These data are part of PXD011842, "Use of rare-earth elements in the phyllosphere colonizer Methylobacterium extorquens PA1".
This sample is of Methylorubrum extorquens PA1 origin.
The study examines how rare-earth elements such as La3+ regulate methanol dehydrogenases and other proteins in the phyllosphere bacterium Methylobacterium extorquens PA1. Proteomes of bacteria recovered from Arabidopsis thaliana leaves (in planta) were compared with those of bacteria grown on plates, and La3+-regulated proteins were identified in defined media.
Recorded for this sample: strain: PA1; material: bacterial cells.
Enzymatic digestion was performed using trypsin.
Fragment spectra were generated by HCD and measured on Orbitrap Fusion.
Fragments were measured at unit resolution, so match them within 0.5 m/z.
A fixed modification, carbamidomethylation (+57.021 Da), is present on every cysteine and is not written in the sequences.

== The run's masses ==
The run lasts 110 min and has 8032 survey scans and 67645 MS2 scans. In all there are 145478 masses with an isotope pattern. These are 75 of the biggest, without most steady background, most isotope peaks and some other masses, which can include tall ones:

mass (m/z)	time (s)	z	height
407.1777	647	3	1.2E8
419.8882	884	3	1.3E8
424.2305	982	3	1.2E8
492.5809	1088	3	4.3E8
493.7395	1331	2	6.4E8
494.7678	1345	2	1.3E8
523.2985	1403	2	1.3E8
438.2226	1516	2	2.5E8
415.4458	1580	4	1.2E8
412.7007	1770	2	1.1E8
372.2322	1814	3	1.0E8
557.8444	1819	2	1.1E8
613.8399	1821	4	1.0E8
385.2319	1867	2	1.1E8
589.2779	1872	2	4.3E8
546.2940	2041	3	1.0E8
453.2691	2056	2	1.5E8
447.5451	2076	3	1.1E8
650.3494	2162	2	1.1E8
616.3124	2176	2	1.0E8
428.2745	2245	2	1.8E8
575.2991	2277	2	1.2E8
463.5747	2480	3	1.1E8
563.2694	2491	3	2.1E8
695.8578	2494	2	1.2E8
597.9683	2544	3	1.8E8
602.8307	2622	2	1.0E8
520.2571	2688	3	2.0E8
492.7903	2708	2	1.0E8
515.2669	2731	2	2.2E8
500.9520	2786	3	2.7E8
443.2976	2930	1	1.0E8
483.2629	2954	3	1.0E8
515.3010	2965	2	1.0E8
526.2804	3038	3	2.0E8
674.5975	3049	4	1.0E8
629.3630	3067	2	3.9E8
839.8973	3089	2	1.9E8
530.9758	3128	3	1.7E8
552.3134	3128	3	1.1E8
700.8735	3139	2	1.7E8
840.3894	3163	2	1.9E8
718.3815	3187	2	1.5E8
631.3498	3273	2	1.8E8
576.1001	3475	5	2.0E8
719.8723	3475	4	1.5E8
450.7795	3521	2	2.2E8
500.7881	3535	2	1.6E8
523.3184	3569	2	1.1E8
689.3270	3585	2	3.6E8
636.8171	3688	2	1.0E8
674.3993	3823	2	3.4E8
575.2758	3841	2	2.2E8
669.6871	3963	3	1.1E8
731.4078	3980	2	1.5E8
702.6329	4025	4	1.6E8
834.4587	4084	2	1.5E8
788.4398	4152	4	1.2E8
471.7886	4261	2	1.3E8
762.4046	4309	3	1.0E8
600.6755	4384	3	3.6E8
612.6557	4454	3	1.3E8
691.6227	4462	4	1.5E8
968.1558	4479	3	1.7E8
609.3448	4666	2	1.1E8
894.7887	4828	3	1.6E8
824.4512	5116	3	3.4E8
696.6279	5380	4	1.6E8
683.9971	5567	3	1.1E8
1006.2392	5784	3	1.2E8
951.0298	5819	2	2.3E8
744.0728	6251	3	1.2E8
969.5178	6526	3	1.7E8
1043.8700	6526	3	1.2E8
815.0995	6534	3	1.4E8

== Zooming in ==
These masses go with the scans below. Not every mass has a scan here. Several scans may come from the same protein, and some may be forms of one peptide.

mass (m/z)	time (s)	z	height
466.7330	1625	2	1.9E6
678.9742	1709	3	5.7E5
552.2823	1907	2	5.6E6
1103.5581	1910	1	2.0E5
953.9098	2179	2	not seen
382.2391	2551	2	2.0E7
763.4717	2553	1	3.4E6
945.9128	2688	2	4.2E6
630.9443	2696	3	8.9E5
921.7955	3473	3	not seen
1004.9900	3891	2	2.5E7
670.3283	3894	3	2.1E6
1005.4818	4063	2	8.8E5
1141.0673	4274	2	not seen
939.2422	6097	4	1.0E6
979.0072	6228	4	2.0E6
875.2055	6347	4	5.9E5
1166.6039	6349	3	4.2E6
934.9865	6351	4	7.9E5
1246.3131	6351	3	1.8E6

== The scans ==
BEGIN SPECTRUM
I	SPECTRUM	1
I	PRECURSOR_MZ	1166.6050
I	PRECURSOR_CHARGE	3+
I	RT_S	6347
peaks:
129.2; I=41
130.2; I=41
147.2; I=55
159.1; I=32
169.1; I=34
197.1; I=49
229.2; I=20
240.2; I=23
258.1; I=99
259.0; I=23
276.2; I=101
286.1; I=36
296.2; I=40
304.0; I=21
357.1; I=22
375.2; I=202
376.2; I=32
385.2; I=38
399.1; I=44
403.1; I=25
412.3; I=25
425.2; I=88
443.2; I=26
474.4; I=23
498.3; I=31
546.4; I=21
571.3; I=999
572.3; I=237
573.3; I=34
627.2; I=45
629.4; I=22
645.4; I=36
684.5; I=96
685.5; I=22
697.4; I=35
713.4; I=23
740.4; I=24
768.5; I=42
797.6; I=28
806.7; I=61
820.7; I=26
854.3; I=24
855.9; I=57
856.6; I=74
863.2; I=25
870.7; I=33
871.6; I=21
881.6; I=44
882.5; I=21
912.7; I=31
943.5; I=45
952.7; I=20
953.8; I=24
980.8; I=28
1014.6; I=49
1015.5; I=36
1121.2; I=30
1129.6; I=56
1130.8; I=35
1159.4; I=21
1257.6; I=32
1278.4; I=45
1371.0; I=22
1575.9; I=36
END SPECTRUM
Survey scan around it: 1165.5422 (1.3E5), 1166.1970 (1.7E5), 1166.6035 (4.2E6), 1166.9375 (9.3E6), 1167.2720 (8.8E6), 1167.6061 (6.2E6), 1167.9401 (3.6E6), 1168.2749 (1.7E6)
Labelled peaks:
* 129.2 = y1-H2O
* 147.2 = y1
* 169.1 = b2-H2O
* 258.1 = y2-H2O
* 276.2 = y2
* 375.2 = y3 or a4
* 385.2 = b4-H2O
* 403.1 = b4
* 474.4 = y4
* 498.3 = b5-H2O
* 571.3 = y5
* 572.3 = y5 M+1
* 627.2 = b6-H2O
* 629.4 = y11^2
* 645.4 = b6
* 684.5 = y6
* 685.5 = y6 M+1
* 740.4 = b7-H2O
* 855.9 = b16^2
* 912.7 = b17^2
* 943.5 = b9
* 1014.6 = y9
* 1015.5 = y9 M+1
* 1121.2 = b21^2
* 1129.6 = y10
* 1130.8 = y10 M+1
* 1257.6 = y11
* 1278.4 = y23^2
* 1575.9 = y14
Top hit: VSESIEINAPADKVWAIVGNFQDGSWIPVVEK
Assignment confidence: 0.99
Protein: MxaD family protein (TK0001_4135, A0A2N9ATS0, Methylorubrum extorquens)

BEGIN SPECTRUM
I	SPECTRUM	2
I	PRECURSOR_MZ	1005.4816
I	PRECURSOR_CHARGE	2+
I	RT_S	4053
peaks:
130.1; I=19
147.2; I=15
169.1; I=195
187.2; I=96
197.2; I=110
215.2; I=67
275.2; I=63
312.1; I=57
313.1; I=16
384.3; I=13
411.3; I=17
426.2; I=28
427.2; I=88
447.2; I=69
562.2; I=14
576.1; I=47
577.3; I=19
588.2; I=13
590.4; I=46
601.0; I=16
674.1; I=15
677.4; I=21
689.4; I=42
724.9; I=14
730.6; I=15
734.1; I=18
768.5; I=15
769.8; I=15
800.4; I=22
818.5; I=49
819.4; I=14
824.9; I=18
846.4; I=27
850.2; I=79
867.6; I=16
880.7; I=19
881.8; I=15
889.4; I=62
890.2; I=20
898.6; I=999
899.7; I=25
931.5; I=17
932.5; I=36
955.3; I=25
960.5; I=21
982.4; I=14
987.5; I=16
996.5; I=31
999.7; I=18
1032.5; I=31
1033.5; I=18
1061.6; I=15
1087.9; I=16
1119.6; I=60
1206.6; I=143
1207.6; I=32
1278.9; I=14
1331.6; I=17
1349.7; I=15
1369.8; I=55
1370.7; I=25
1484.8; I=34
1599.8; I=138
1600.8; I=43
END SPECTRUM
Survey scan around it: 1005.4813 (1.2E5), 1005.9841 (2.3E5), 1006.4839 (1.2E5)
Labelled peaks:
* 147.2 = y1
* 187.2 = a2
* 197.2 = b2-H2O
* 215.2 = b2
* 275.2 = y3
* 312.1 = b3
* 447.2 = y5
* 576.1 = y6
* 577.3 = y6 M+1
* 689.4 = y7
* 818.5 = y8
* 819.4 = y8 M+1
* 850.2 = y16^2
* 898.6 = y17^2
* 955.3 = y18^2
* 960.5 = b9-H2O
* 996.5 = prec-H2O^2
* 1032.5 = y10
* 1033.5 = y10 M+1
* 1119.6 = y11
* 1206.6 = y12
* 1207.6 = y12 M+1
* 1369.8 = y13
* 1370.7 = y13 M+1
* 1484.8 = y14
* 1599.8 = y15
* 1600.8 = y15 M+1
Top hit: TLPVN[+0.9840]DYSSTIELEGDGAK
Assignment confidence: 0.98
Protein: MxaD family protein (TK0001_4135, A0A2N9ATS0, Methylorubrum extorquens)

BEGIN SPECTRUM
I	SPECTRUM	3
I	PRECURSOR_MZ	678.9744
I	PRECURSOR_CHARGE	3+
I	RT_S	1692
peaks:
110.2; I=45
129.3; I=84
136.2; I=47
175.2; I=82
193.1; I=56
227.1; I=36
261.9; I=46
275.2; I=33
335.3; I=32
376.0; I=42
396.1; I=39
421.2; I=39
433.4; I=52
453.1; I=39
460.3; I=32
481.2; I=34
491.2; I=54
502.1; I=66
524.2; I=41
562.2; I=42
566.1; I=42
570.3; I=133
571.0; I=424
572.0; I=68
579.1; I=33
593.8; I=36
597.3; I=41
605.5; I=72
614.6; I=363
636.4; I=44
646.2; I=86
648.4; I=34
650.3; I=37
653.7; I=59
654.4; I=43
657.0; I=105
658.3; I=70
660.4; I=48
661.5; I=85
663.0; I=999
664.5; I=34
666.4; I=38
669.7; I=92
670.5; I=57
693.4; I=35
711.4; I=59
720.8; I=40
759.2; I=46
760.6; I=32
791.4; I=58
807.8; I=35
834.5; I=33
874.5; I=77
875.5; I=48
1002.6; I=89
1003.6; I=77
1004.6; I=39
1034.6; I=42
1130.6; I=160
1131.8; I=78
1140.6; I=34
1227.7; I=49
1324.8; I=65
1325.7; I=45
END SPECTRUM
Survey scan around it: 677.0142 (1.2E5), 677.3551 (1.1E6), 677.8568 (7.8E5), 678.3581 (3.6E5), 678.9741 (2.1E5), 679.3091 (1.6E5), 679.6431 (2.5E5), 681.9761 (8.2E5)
Labelled peaks:
* 129.3 = y1-H2O
* 136.2 = Y immonium
* 433.4 = y4
* 566.1 = y10^2
* 614.6 = y11^2
* 663.0 = y12^2
* 693.4 = b6-H2O
* 711.4 = b6
* 720.8 = y13^2
* 834.5 = y15^2
* 1002.6 = b9
* 1130.6 = y10
* 1227.7 = y11
* 1324.8 = y12
* 1325.7 = y12 M+1
Top hit: GYM[+15.9949]NNDPPPELNDEASKK
Assignment confidence: 0.99
Protein: MxaD family protein (TK0001_4135, A0A2N9ATS0, Methylorubrum extorquens)

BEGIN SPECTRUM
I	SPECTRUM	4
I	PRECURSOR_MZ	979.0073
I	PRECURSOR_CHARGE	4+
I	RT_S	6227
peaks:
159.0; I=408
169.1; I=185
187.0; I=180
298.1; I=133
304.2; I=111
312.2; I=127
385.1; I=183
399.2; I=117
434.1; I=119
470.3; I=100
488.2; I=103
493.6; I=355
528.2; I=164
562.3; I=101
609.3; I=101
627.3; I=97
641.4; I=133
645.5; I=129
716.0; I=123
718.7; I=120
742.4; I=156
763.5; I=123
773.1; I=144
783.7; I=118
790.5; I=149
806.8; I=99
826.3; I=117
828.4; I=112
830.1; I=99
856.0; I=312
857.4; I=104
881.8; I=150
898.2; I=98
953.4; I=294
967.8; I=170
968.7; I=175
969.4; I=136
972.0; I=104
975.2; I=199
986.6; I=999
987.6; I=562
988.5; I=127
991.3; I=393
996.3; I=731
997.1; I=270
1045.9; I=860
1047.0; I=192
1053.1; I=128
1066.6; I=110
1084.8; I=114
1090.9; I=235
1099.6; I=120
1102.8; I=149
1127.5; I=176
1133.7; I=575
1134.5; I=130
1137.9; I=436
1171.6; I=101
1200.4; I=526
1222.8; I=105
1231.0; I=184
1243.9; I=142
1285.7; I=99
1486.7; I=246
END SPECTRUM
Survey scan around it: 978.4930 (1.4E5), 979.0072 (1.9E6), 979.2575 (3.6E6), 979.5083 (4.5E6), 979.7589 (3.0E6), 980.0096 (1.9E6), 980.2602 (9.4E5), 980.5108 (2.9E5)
Compared with scan 1, the neutral mass is about 415.21 Da heavier. The peaks in common include that scan's b6 and b16^2. Moved by the same mass: that scan's y1 to 562.3 (y5 here), y5 to 986.6 (y9 here), y6 to 1099.6 (y10 here).
Labelled peaks:
* 159.0 = W immonium
* 169.1 = b2-H2O
* 298.1 = b3-H2O
* 385.1 = b4-H2O
* 434.1 = y4
* 488.2 = a5
* 493.6 = y9^2
* 562.3 = y5
* 627.3 = b6-H2O
* 645.5 = b6
* 773.1 = y14^2
* 790.5 = y7
* 856.0 = b16^2
* 967.8 = y17^2
* 986.6 = y9
* 987.6 = y9 M+1
* 996.3 = y18^2
* 1045.9 = y19^2
* 1099.6 = y10
* 1133.7 = y31^3
* 1137.9 = y21^2
* 1200.4 = y33^3
* 1231.0 = y22^2
* 1285.7 = y11
Top hit: VSESIEINAPADKVWAIVGNFQDGSWIPVVEKTEGK
Assignment confidence: 0.99
Protein: MxaD family protein (TK0001_4135, A0A2N9ATS0, Methylorubrum extorquens)

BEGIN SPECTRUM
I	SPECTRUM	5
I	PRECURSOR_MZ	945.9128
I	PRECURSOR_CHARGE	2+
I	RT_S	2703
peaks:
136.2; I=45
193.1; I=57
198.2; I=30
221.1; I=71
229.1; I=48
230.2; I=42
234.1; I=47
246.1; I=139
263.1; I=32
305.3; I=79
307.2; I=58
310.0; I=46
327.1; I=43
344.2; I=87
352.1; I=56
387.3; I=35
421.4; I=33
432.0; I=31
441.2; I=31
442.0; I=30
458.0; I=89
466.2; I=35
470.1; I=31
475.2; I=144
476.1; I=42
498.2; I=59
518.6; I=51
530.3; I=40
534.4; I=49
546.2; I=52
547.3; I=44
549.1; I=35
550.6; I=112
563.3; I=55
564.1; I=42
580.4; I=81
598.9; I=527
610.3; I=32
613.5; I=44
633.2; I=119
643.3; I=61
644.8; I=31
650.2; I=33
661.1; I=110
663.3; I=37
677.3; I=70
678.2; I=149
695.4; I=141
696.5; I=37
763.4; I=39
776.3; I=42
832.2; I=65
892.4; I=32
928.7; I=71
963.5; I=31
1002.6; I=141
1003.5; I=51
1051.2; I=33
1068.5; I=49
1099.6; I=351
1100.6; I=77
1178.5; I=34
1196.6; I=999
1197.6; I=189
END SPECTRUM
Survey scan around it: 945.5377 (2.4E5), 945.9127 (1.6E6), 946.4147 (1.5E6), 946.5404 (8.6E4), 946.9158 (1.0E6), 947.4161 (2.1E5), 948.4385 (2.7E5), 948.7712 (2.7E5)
Labelled peaks:
* 136.2 = Y immonium
* 193.1 = a2
* 221.1 = b2
* 234.1 = y2
* 305.3 = y3
* 352.1 = b3
* 466.2 = b4
* 550.6 = y10^2
* 563.3 = b5-NH3
* 580.4 = b5
* 598.9 = y11^2
* 663.3 = y6
* 677.3 = b6-H2O
* 678.2 = b6-NH3
* 695.4 = b6
* 696.5 = b6 M+1
* 776.3 = y7
* 1002.6 = y9
* 1003.5 = y9 M+1
* 1099.6 = y10
* 1100.6 = y10 M+1
* 1196.6 = y11
* 1197.6 = y11 M+1
Top hit: GYMNNDPPPELNDEASK
Assignment confidence: 0.99
Protein: MxaD family protein (TK0001_4135, A0A2N9ATS0, Methylorubrum extorquens)

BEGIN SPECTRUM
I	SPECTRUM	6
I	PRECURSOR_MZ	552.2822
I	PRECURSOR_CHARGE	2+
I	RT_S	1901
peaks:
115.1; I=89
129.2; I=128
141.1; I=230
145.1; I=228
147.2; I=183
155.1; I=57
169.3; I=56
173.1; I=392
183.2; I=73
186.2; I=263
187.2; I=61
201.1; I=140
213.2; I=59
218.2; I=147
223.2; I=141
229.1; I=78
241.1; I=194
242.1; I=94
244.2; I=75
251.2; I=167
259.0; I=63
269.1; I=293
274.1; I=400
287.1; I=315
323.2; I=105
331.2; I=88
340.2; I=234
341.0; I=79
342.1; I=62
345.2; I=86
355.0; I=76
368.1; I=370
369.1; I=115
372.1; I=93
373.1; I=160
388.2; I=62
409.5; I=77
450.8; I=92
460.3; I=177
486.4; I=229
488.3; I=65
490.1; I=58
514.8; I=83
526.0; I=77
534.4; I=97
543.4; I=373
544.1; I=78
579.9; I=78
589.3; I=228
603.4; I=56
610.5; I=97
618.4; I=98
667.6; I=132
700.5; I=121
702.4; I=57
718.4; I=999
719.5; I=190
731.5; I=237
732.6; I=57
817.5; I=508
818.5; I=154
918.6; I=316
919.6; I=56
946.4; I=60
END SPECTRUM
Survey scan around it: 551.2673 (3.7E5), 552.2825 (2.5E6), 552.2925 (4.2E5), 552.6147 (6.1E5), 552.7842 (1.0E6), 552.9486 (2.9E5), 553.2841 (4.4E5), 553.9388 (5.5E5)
Labelled peaks:
* 115.1 = b2
* 129.2 = y1-H2O
* 147.2 = y1
* 186.2 = b3
* 201.1 = y2-NH3
* 218.2 = y2
* 269.1 = b4-H2O
* 287.1 = b4
* 331.2 = y3
* 368.1 = b5-H2O
* 369.1 = b5-H2O M+1
* 460.3 = y4
* 543.4 = prec-H2O^2
* 589.3 = y5
* 718.4 = y6
* 719.5 = y6 M+1
* 817.5 = y7
* 818.5 = y7 M+1
* 918.6 = y8
* 919.6 = y8 M+1
Top hit: GGATVEEELAK
Assignment confidence: 0.99
Protein: MxaD family protein (TK0001_4135, A0A2N9ATS0, Methylorubrum extorquens)

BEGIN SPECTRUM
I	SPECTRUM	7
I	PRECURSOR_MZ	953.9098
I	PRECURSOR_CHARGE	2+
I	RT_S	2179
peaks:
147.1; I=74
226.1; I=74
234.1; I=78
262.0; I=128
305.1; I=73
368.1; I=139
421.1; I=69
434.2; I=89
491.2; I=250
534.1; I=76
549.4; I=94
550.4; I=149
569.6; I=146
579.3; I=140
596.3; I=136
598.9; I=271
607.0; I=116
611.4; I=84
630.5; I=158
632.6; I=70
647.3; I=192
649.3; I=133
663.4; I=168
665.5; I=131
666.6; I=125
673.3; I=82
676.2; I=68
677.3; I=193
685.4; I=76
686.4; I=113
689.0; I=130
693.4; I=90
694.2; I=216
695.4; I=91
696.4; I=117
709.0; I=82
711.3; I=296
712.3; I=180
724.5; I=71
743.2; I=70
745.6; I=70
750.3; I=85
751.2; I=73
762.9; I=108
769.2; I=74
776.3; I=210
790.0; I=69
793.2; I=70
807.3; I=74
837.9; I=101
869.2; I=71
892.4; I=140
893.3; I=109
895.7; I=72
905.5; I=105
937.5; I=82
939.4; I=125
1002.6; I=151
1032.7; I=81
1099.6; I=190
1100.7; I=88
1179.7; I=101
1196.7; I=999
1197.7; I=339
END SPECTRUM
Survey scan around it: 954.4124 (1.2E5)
Against scan 5, the neutral mass is about 15.99 Da heavier. Shared peaks include scan 5's y6, y9, y10, y10^2, y11 and y11^2. Shifted by that mass: that scan's b3 to 368.1, b5 to 596.3, b6 to 711.3.
Labelled peaks:
* 147.1 = y1
* 368.1 = b3
* 434.2 = y4
* 549.4 = y5
* 550.4 = y10^2
* 579.3 = b5-NH3
* 596.3 = b5
* 598.9 = y11^2
* 663.4 = y6
* 694.2 = b6-NH3
* 695.4 = b6-NH3 M+1
* 711.3 = b6
* 712.3 = b6 M+1
* 905.5 = y8
* 1002.6 = y9
* 1099.6 = y10
* 1100.7 = y10 M+1
* 1196.7 = y11
* 1197.7 = y11 M+1
Top hit: GYM[+15.9949]NNDPPPELNDEASK
Assignment confidence: 0.99
Protein: MxaD family protein (TK0001_4135, A0A2N9ATS0, Methylorubrum extorquens)

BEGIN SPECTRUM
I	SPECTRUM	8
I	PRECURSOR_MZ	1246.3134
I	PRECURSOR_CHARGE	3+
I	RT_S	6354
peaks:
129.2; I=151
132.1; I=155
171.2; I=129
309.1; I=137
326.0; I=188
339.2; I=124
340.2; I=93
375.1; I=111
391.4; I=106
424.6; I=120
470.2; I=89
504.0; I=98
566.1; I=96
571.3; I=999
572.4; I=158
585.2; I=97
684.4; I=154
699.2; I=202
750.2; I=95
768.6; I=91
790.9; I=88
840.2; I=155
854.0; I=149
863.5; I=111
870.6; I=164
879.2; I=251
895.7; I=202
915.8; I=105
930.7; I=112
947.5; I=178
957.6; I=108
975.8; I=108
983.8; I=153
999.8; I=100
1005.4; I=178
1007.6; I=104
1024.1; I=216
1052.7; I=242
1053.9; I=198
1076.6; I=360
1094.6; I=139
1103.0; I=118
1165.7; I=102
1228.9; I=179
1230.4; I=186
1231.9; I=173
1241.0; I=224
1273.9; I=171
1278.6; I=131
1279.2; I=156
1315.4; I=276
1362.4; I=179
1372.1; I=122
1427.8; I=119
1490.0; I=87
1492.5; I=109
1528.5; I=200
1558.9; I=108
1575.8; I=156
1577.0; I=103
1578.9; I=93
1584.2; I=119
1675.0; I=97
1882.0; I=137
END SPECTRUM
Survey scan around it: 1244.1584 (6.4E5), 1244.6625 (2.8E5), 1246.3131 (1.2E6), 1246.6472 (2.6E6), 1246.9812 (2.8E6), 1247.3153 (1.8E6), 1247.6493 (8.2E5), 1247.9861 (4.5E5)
Compared with scan 1, this peptide measures about 239.13 Da heavier. Recurring here: that scan's y5, y6, y14 and y23^2. Moved by the same mass, divided by the ion's charge: that scan's b16^2 to 975.8 (b18^2 here).
Labelled peaks:
* 339.2 = b3
* 375.1 = y3
* 571.3 = y5
* 572.4 = y5 M+1
* 684.4 = y6
* 870.6 = y7
* 957.6 = y8
* 975.8 = b18^2
* 1094.6 = b10-NH3
* 1231.9 = b23-H2O^2
* 1278.6 = y23^2
* 1362.4 = b25^2
* 1575.8 = y14
* 1584.2 = b29^2
* 1675.0 = y15 or b16-H2O
Top hit: [-17.0265]-QKVSESIEINAPADKVWAIVGNFQDGSWIPVVEK
Assignment confidence: 0.90
Protein: MxaD family protein (TK0001_4135, A0A2N9ATS0, Methylorubrum extorquens)

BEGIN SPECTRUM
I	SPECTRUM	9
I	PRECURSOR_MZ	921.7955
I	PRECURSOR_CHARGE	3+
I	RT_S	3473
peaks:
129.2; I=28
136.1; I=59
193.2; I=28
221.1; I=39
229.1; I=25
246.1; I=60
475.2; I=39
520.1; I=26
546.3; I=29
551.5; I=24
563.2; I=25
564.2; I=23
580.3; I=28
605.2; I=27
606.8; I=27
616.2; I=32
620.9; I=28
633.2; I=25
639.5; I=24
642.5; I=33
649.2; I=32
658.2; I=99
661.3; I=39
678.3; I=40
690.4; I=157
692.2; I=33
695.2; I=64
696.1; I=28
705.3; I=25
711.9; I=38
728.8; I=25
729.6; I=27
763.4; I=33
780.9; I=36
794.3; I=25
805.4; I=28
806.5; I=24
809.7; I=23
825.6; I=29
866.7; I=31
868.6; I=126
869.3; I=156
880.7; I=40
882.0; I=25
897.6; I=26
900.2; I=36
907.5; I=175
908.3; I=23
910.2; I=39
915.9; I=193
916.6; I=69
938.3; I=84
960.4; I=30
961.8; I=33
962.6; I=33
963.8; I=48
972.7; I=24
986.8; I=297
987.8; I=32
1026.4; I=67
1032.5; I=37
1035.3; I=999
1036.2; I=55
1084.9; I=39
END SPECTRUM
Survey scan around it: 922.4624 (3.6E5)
Against scan 5, the neutral mass is about 872.55 Da heavier. Shared peaks include that scan's b2, b5 and b6. Shifted by that mass, divided by the ion's charge: scan 5's y10^2 to 986.8 (y18^2 here), y11^2 to 1035.3 (y19^2 here).
Labelled peaks:
* 136.1 = Y immonium
* 221.1 = b2
* 563.2 = b5-NH3
* 580.3 = b5
* 658.2 = y18^3
* 690.4 = y19^3
* 695.2 = b6
* 696.1 = b6 M+1
* 763.4 = y7
* 915.9 = prec-H2O^3
* 938.3 = y17^2
* 986.8 = y18^2
* 1035.3 = y19^2
Top hit: GYMNNDPPPELNDEASKKAVLGLYK
Assignment confidence: 0.90
Protein: MxaD family protein (TK0001_4135, A0A2N9ATS0, Methylorubrum extorquens)

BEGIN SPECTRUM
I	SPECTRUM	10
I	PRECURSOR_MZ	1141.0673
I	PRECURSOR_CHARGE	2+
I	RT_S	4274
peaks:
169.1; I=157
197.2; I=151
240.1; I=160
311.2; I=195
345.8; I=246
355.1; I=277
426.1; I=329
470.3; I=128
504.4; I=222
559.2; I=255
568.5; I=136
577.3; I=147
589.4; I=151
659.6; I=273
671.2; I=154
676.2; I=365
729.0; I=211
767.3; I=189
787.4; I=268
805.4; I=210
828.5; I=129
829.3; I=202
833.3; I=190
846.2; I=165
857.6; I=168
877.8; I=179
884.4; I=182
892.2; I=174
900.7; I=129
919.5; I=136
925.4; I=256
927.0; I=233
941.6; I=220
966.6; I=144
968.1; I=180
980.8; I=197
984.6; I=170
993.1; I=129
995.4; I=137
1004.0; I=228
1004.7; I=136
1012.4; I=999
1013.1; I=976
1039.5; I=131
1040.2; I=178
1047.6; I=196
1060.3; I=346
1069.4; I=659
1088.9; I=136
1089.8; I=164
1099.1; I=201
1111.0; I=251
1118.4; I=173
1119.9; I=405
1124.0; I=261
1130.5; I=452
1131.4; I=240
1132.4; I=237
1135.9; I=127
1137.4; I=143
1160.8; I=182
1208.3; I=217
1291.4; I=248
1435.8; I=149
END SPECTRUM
Labelled peaks:
* 240.1 = b2-H2O
* 355.1 = b3
* 426.1 = a4
* 504.4 = y5
* 568.5 = b5
* 676.2 = y7
* 805.4 = y8
* 829.3 = b7-NH3
* 846.2 = b7
* 857.6 = y16^2
* 1012.4 = y19^2
* 1047.6 = y10
* 1069.4 = y20^2
* 1435.8 = y14
Top hit: [+43.0058]-TLPVNDYSSTIELEGDGAKTK
Assignment confidence: 0.85
Other possibilities: none of these [0.15]
Protein: MxaD family protein (TK0001_4135, A0A2N9ATS0, Methylorubrum extorquens)

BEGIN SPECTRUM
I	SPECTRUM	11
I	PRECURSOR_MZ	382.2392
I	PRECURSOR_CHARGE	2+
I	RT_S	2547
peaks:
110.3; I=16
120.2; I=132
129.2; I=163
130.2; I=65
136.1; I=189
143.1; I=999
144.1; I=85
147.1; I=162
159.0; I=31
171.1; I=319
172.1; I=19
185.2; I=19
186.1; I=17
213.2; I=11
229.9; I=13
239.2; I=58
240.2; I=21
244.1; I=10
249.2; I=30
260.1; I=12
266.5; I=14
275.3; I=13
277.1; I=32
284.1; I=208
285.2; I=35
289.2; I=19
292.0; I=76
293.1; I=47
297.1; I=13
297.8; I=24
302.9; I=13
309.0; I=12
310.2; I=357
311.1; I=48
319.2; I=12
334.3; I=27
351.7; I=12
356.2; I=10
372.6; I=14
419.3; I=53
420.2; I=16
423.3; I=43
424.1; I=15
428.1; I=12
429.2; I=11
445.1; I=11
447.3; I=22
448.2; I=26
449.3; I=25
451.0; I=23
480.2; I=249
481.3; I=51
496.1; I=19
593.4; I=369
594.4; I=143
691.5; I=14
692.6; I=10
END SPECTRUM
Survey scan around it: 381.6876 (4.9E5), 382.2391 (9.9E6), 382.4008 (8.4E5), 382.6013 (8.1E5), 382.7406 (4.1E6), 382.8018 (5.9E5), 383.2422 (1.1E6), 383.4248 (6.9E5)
Labelled peaks:
* 129.2 = y1-H2O
* 136.1 = Y immonium
* 143.1 = a2
* 147.1 = y1
* 171.1 = b2
* 284.1 = b3
* 310.2 = y2
* 423.3 = y3
* 424.1 = y3 M+1
* 480.2 = y4
* 481.3 = y4 M+1
* 593.4 = y5
* 594.4 = y5 M+1
Top hit: AVLGLYK
Assignment confidence: 0.99
Protein: MxaD family protein (TK0001_4135, A0A2N9ATS0, Methylorubrum extorquens)

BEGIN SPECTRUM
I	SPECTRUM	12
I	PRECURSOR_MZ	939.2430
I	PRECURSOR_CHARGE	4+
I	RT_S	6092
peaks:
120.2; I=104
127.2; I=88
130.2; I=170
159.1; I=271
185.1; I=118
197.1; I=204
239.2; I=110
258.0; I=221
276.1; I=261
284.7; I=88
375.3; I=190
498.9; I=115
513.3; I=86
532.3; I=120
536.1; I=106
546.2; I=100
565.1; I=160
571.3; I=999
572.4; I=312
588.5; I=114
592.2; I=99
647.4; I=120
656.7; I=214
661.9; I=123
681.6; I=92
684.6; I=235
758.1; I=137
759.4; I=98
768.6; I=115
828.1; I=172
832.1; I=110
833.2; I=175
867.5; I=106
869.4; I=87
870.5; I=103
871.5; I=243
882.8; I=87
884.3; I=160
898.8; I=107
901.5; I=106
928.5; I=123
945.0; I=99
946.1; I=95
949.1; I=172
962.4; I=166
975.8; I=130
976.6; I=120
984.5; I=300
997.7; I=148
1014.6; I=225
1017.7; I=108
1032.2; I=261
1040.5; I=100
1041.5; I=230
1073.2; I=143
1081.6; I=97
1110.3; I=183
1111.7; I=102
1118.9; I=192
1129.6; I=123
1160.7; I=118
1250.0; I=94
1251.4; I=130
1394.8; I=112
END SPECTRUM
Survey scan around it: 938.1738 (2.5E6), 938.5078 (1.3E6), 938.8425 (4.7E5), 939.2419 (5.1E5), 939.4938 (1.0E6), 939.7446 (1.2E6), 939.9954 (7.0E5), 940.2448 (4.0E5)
Compared with scan 8, this peptide measures about 17.02 Da heavier. Shared peaks include that scan's y3, y5 and y7. Shifted by that mass, divided by the ion's charge: that scan's b18^2 to 984.5.
Labelled peaks:
* 120.2 = F immonium
* 159.1 = W immonium
* 239.2 = b2-H2O
* 276.1 = y2
* 375.3 = y3
* 565.1 = b10^2
* 571.3 = y5
* 572.4 = y5 M+1
* 656.7 = b18^3
* 684.6 = y6 or b13^2
* 870.5 = y7
* 901.5 = b8
* 962.4 = b27^3
* 984.5 = b18^2
* 1014.6 = y9 or b9
* 1040.5 = b19^2
* 1111.7 = b10-NH3 or y10-H2O
* 1118.9 = b21^2
* 1129.6 = y10
Top hit: QKVSESIEINAPADKVWAIVGNFQDGSWIPVVEK
Assignment confidence: 0.90
Protein: MxaD family protein (TK0001_4135, A0A2N9ATS0, Methylorubrum extorquens)

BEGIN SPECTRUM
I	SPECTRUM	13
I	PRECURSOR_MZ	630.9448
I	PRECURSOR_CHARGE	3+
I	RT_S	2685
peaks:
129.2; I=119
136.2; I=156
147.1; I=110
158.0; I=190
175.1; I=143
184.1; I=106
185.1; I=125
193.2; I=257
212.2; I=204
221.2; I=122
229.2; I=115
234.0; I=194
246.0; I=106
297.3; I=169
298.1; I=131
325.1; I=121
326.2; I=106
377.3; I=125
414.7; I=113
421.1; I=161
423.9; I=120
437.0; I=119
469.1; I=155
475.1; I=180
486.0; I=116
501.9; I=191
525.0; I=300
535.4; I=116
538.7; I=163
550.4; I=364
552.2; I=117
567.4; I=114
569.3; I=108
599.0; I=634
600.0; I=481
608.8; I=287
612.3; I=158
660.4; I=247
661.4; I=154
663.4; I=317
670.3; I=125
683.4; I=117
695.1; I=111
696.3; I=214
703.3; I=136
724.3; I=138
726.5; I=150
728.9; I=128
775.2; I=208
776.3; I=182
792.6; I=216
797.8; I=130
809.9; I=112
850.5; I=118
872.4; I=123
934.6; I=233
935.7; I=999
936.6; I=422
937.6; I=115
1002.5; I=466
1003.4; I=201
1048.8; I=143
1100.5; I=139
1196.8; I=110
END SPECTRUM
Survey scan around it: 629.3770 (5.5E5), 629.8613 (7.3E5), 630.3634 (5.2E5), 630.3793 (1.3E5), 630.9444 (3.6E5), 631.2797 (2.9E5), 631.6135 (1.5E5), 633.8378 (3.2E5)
The same neutral mass as scan 5, in a different charge state and at about the same time. Shared peaks include that scan's b2, b6, y6, y9, y10^2, y11 and y11^2.
Labelled peaks:
* 129.2 = y1-H2O
* 136.2 = Y immonium
* 147.1 = y1
* 193.2 = a2
* 221.2 = b2
* 501.9 = y9^2
* 550.4 = y10^2
* 599.0 = y11^2
* 663.4 = y6
* 695.1 = b6
* 1002.5 = y9
* 1003.4 = y9 M+1
* 1196.8 = y11
Top hit: GYMNNDPPPELNDEASK
Assignment confidence: 0.99
Protein: MxaD family protein (TK0001_4135, A0A2N9ATS0, Methylorubrum extorquens)

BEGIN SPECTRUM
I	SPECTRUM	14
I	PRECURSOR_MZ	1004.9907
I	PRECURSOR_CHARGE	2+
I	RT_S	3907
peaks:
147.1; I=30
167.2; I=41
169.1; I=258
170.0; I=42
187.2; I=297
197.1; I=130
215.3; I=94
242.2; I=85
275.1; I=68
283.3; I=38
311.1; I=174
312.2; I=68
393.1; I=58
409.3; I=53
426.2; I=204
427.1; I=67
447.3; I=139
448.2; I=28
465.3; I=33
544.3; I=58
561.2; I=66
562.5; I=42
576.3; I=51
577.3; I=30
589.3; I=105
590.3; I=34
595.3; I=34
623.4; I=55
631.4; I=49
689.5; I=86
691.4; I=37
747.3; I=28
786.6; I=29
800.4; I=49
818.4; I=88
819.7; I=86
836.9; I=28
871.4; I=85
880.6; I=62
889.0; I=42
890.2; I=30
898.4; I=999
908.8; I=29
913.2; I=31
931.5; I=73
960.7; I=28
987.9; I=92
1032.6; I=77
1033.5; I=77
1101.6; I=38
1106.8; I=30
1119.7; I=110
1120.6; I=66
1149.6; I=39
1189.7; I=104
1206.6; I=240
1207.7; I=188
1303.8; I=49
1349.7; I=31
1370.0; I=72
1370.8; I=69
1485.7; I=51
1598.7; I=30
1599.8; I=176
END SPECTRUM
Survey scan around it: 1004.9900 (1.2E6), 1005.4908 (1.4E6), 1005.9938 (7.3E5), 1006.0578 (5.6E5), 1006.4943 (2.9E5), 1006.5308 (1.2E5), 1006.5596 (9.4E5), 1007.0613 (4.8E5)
Compared with scan 2, the neutral mass is about 0.98 Da lighter. Recurring here: scan 2's y3, y5, y6, y7, y8, y10, y11 and y12.
Labelled peaks:
* 147.1 = y1
* 187.2 = a2
* 197.1 = b2-H2O
* 215.3 = b2
* 275.1 = y3
* 447.3 = y5
* 448.2 = y5 M+1
* 576.3 = y6
* 623.4 = b6-NH3
* 689.5 = y7
* 786.6 = b7-NH3
* 818.4 = y8
* 931.5 = y9
* 960.7 = b9-NH3
* 1032.6 = y10
* 1101.6 = y11-H2O
* 1119.7 = y11
* 1120.6 = y11 M+1
* 1189.7 = y12-NH3
* 1206.6 = y12
* 1207.7 = y12 M+1
* 1303.8 = b12-NH3
* 1598.7 = y15
Top hit: TLPVNDYSSTIELEGDGAK
Assignment confidence: 0.99
Protein: MxaD family protein (TK0001_4135, A0A2N9ATS0, Methylorubrum extorquens)

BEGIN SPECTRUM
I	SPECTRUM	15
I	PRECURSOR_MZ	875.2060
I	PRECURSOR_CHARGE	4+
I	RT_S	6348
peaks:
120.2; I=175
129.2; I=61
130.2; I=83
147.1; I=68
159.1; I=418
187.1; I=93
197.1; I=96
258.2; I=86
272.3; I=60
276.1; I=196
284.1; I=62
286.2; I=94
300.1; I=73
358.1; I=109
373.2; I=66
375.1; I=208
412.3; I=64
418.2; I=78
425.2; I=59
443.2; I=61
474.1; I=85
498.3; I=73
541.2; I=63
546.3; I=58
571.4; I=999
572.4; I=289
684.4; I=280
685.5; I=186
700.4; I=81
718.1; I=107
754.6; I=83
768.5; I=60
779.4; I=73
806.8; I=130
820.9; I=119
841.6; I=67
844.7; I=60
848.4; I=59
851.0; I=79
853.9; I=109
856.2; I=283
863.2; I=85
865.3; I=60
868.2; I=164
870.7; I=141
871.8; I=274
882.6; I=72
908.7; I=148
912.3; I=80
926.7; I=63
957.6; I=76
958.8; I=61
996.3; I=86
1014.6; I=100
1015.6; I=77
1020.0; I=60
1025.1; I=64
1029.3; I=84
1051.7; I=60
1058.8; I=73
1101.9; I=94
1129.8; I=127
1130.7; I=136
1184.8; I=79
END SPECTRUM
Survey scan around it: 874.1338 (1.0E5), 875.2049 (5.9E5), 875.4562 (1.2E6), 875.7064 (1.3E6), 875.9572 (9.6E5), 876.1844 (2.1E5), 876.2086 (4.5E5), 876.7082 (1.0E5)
Same neutral mass as scan 1, in a different charge state and at about the same time. Recurring here: that scan's b16^2, y1, y2, y5, y6 and y9.
Labelled peaks:
* 120.2 = F immonium
* 129.2 = y1-H2O
* 147.1 = y1
* 159.1 = W immonium
* 187.1 = b2
* 258.2 = y2-H2O
* 276.1 = y2
* 286.2 = y5^2
* 375.1 = y3 or a4
* 498.3 = b5-H2O
* 571.4 = y5
* 572.4 = y5 M+1
* 684.4 = y6
* 820.9 = b15^2
* 856.2 = b16^2
* 957.6 = y8
* 1014.6 = y9
* 1015.6 = y9 M+1
Top hit: VSESIEINAPADKVWAIVGNFQDGSWIPVVEK
Assignment confidence: 0.90
Protein: MxaD family protein (TK0001_4135, A0A2N9ATS0, Methylorubrum extorquens)

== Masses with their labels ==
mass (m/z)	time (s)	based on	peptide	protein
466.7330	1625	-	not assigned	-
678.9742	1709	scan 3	GYM[+15.9949]NNDPPPELNDEASKK	MxaD family protein (A0A2N9ATS0)
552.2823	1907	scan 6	GGATVEEELAK	MxaD family protein (A0A2N9ATS0)
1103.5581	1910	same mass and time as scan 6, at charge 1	GGATVEEELAK	MxaD family protein (A0A2N9ATS0)
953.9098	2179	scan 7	GYM[+15.9949]NNDPPPELNDEASK	MxaD family protein (A0A2N9ATS0)
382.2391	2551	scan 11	AVLGLYK	MxaD family protein (A0A2N9ATS0)
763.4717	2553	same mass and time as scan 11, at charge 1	AVLGLYK	MxaD family protein (A0A2N9ATS0)
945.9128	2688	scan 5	GYMNNDPPPELNDEASK	MxaD family protein (A0A2N9ATS0)
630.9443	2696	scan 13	GYMNNDPPPELNDEASK	MxaD family protein (A0A2N9ATS0)
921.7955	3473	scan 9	GYMNNDPPPELNDEASKKAVLGLYK	MxaD family protein (A0A2N9ATS0)
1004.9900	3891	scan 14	TLPVNDYSSTIELEGDGAK	MxaD family protein (A0A2N9ATS0)
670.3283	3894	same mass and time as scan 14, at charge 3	TLPVNDYSSTIELEGDGAK	MxaD family protein (A0A2N9ATS0)
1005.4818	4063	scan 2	TLPVN[+0.9840]DYSSTIELEGDGAK	MxaD family protein (A0A2N9ATS0)
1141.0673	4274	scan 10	[+43.0058]-TLPVNDYSSTIELEGDGAKTK	MxaD family protein (A0A2N9ATS0)
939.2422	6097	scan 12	QKVSESIEINAPADKVWAIVGNFQDGSWIPVVEK	MxaD family protein (A0A2N9ATS0)
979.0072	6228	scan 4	VSESIEINAPADKVWAIVGNFQDGSWIPVVEKTEGK	MxaD family protein (A0A2N9ATS0)
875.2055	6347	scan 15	VSESIEINAPADKVWAIVGNFQDGSWIPVVEK	MxaD family protein (A0A2N9ATS0)
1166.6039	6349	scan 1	VSESIEINAPADKVWAIVGNFQDGSWIPVVEK	MxaD family protein (A0A2N9ATS0)
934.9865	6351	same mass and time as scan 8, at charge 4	[-17.0265]-QKVSESIEINAPADKVWAIVGNFQDGSWIPVVEK	MxaD family protein (A0A2N9ATS0)
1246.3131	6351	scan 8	[-17.0265]-QKVSESIEINAPADKVWAIVGNFQDGSWIPVVEK	MxaD family protein (A0A2N9ATS0)

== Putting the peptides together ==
- Scans 1, 2, 3, 4, 5, 6, 7, 8, 9, 10, 11, 12, 13, 14 and 15: 10 peptides of MxaD family protein (TK0001_4135, A0A2N9ATS0, Methylorubrum extorquens). These scans cover residues 38-75, 90-100, 119-139 and 149-173 of its 187 residues.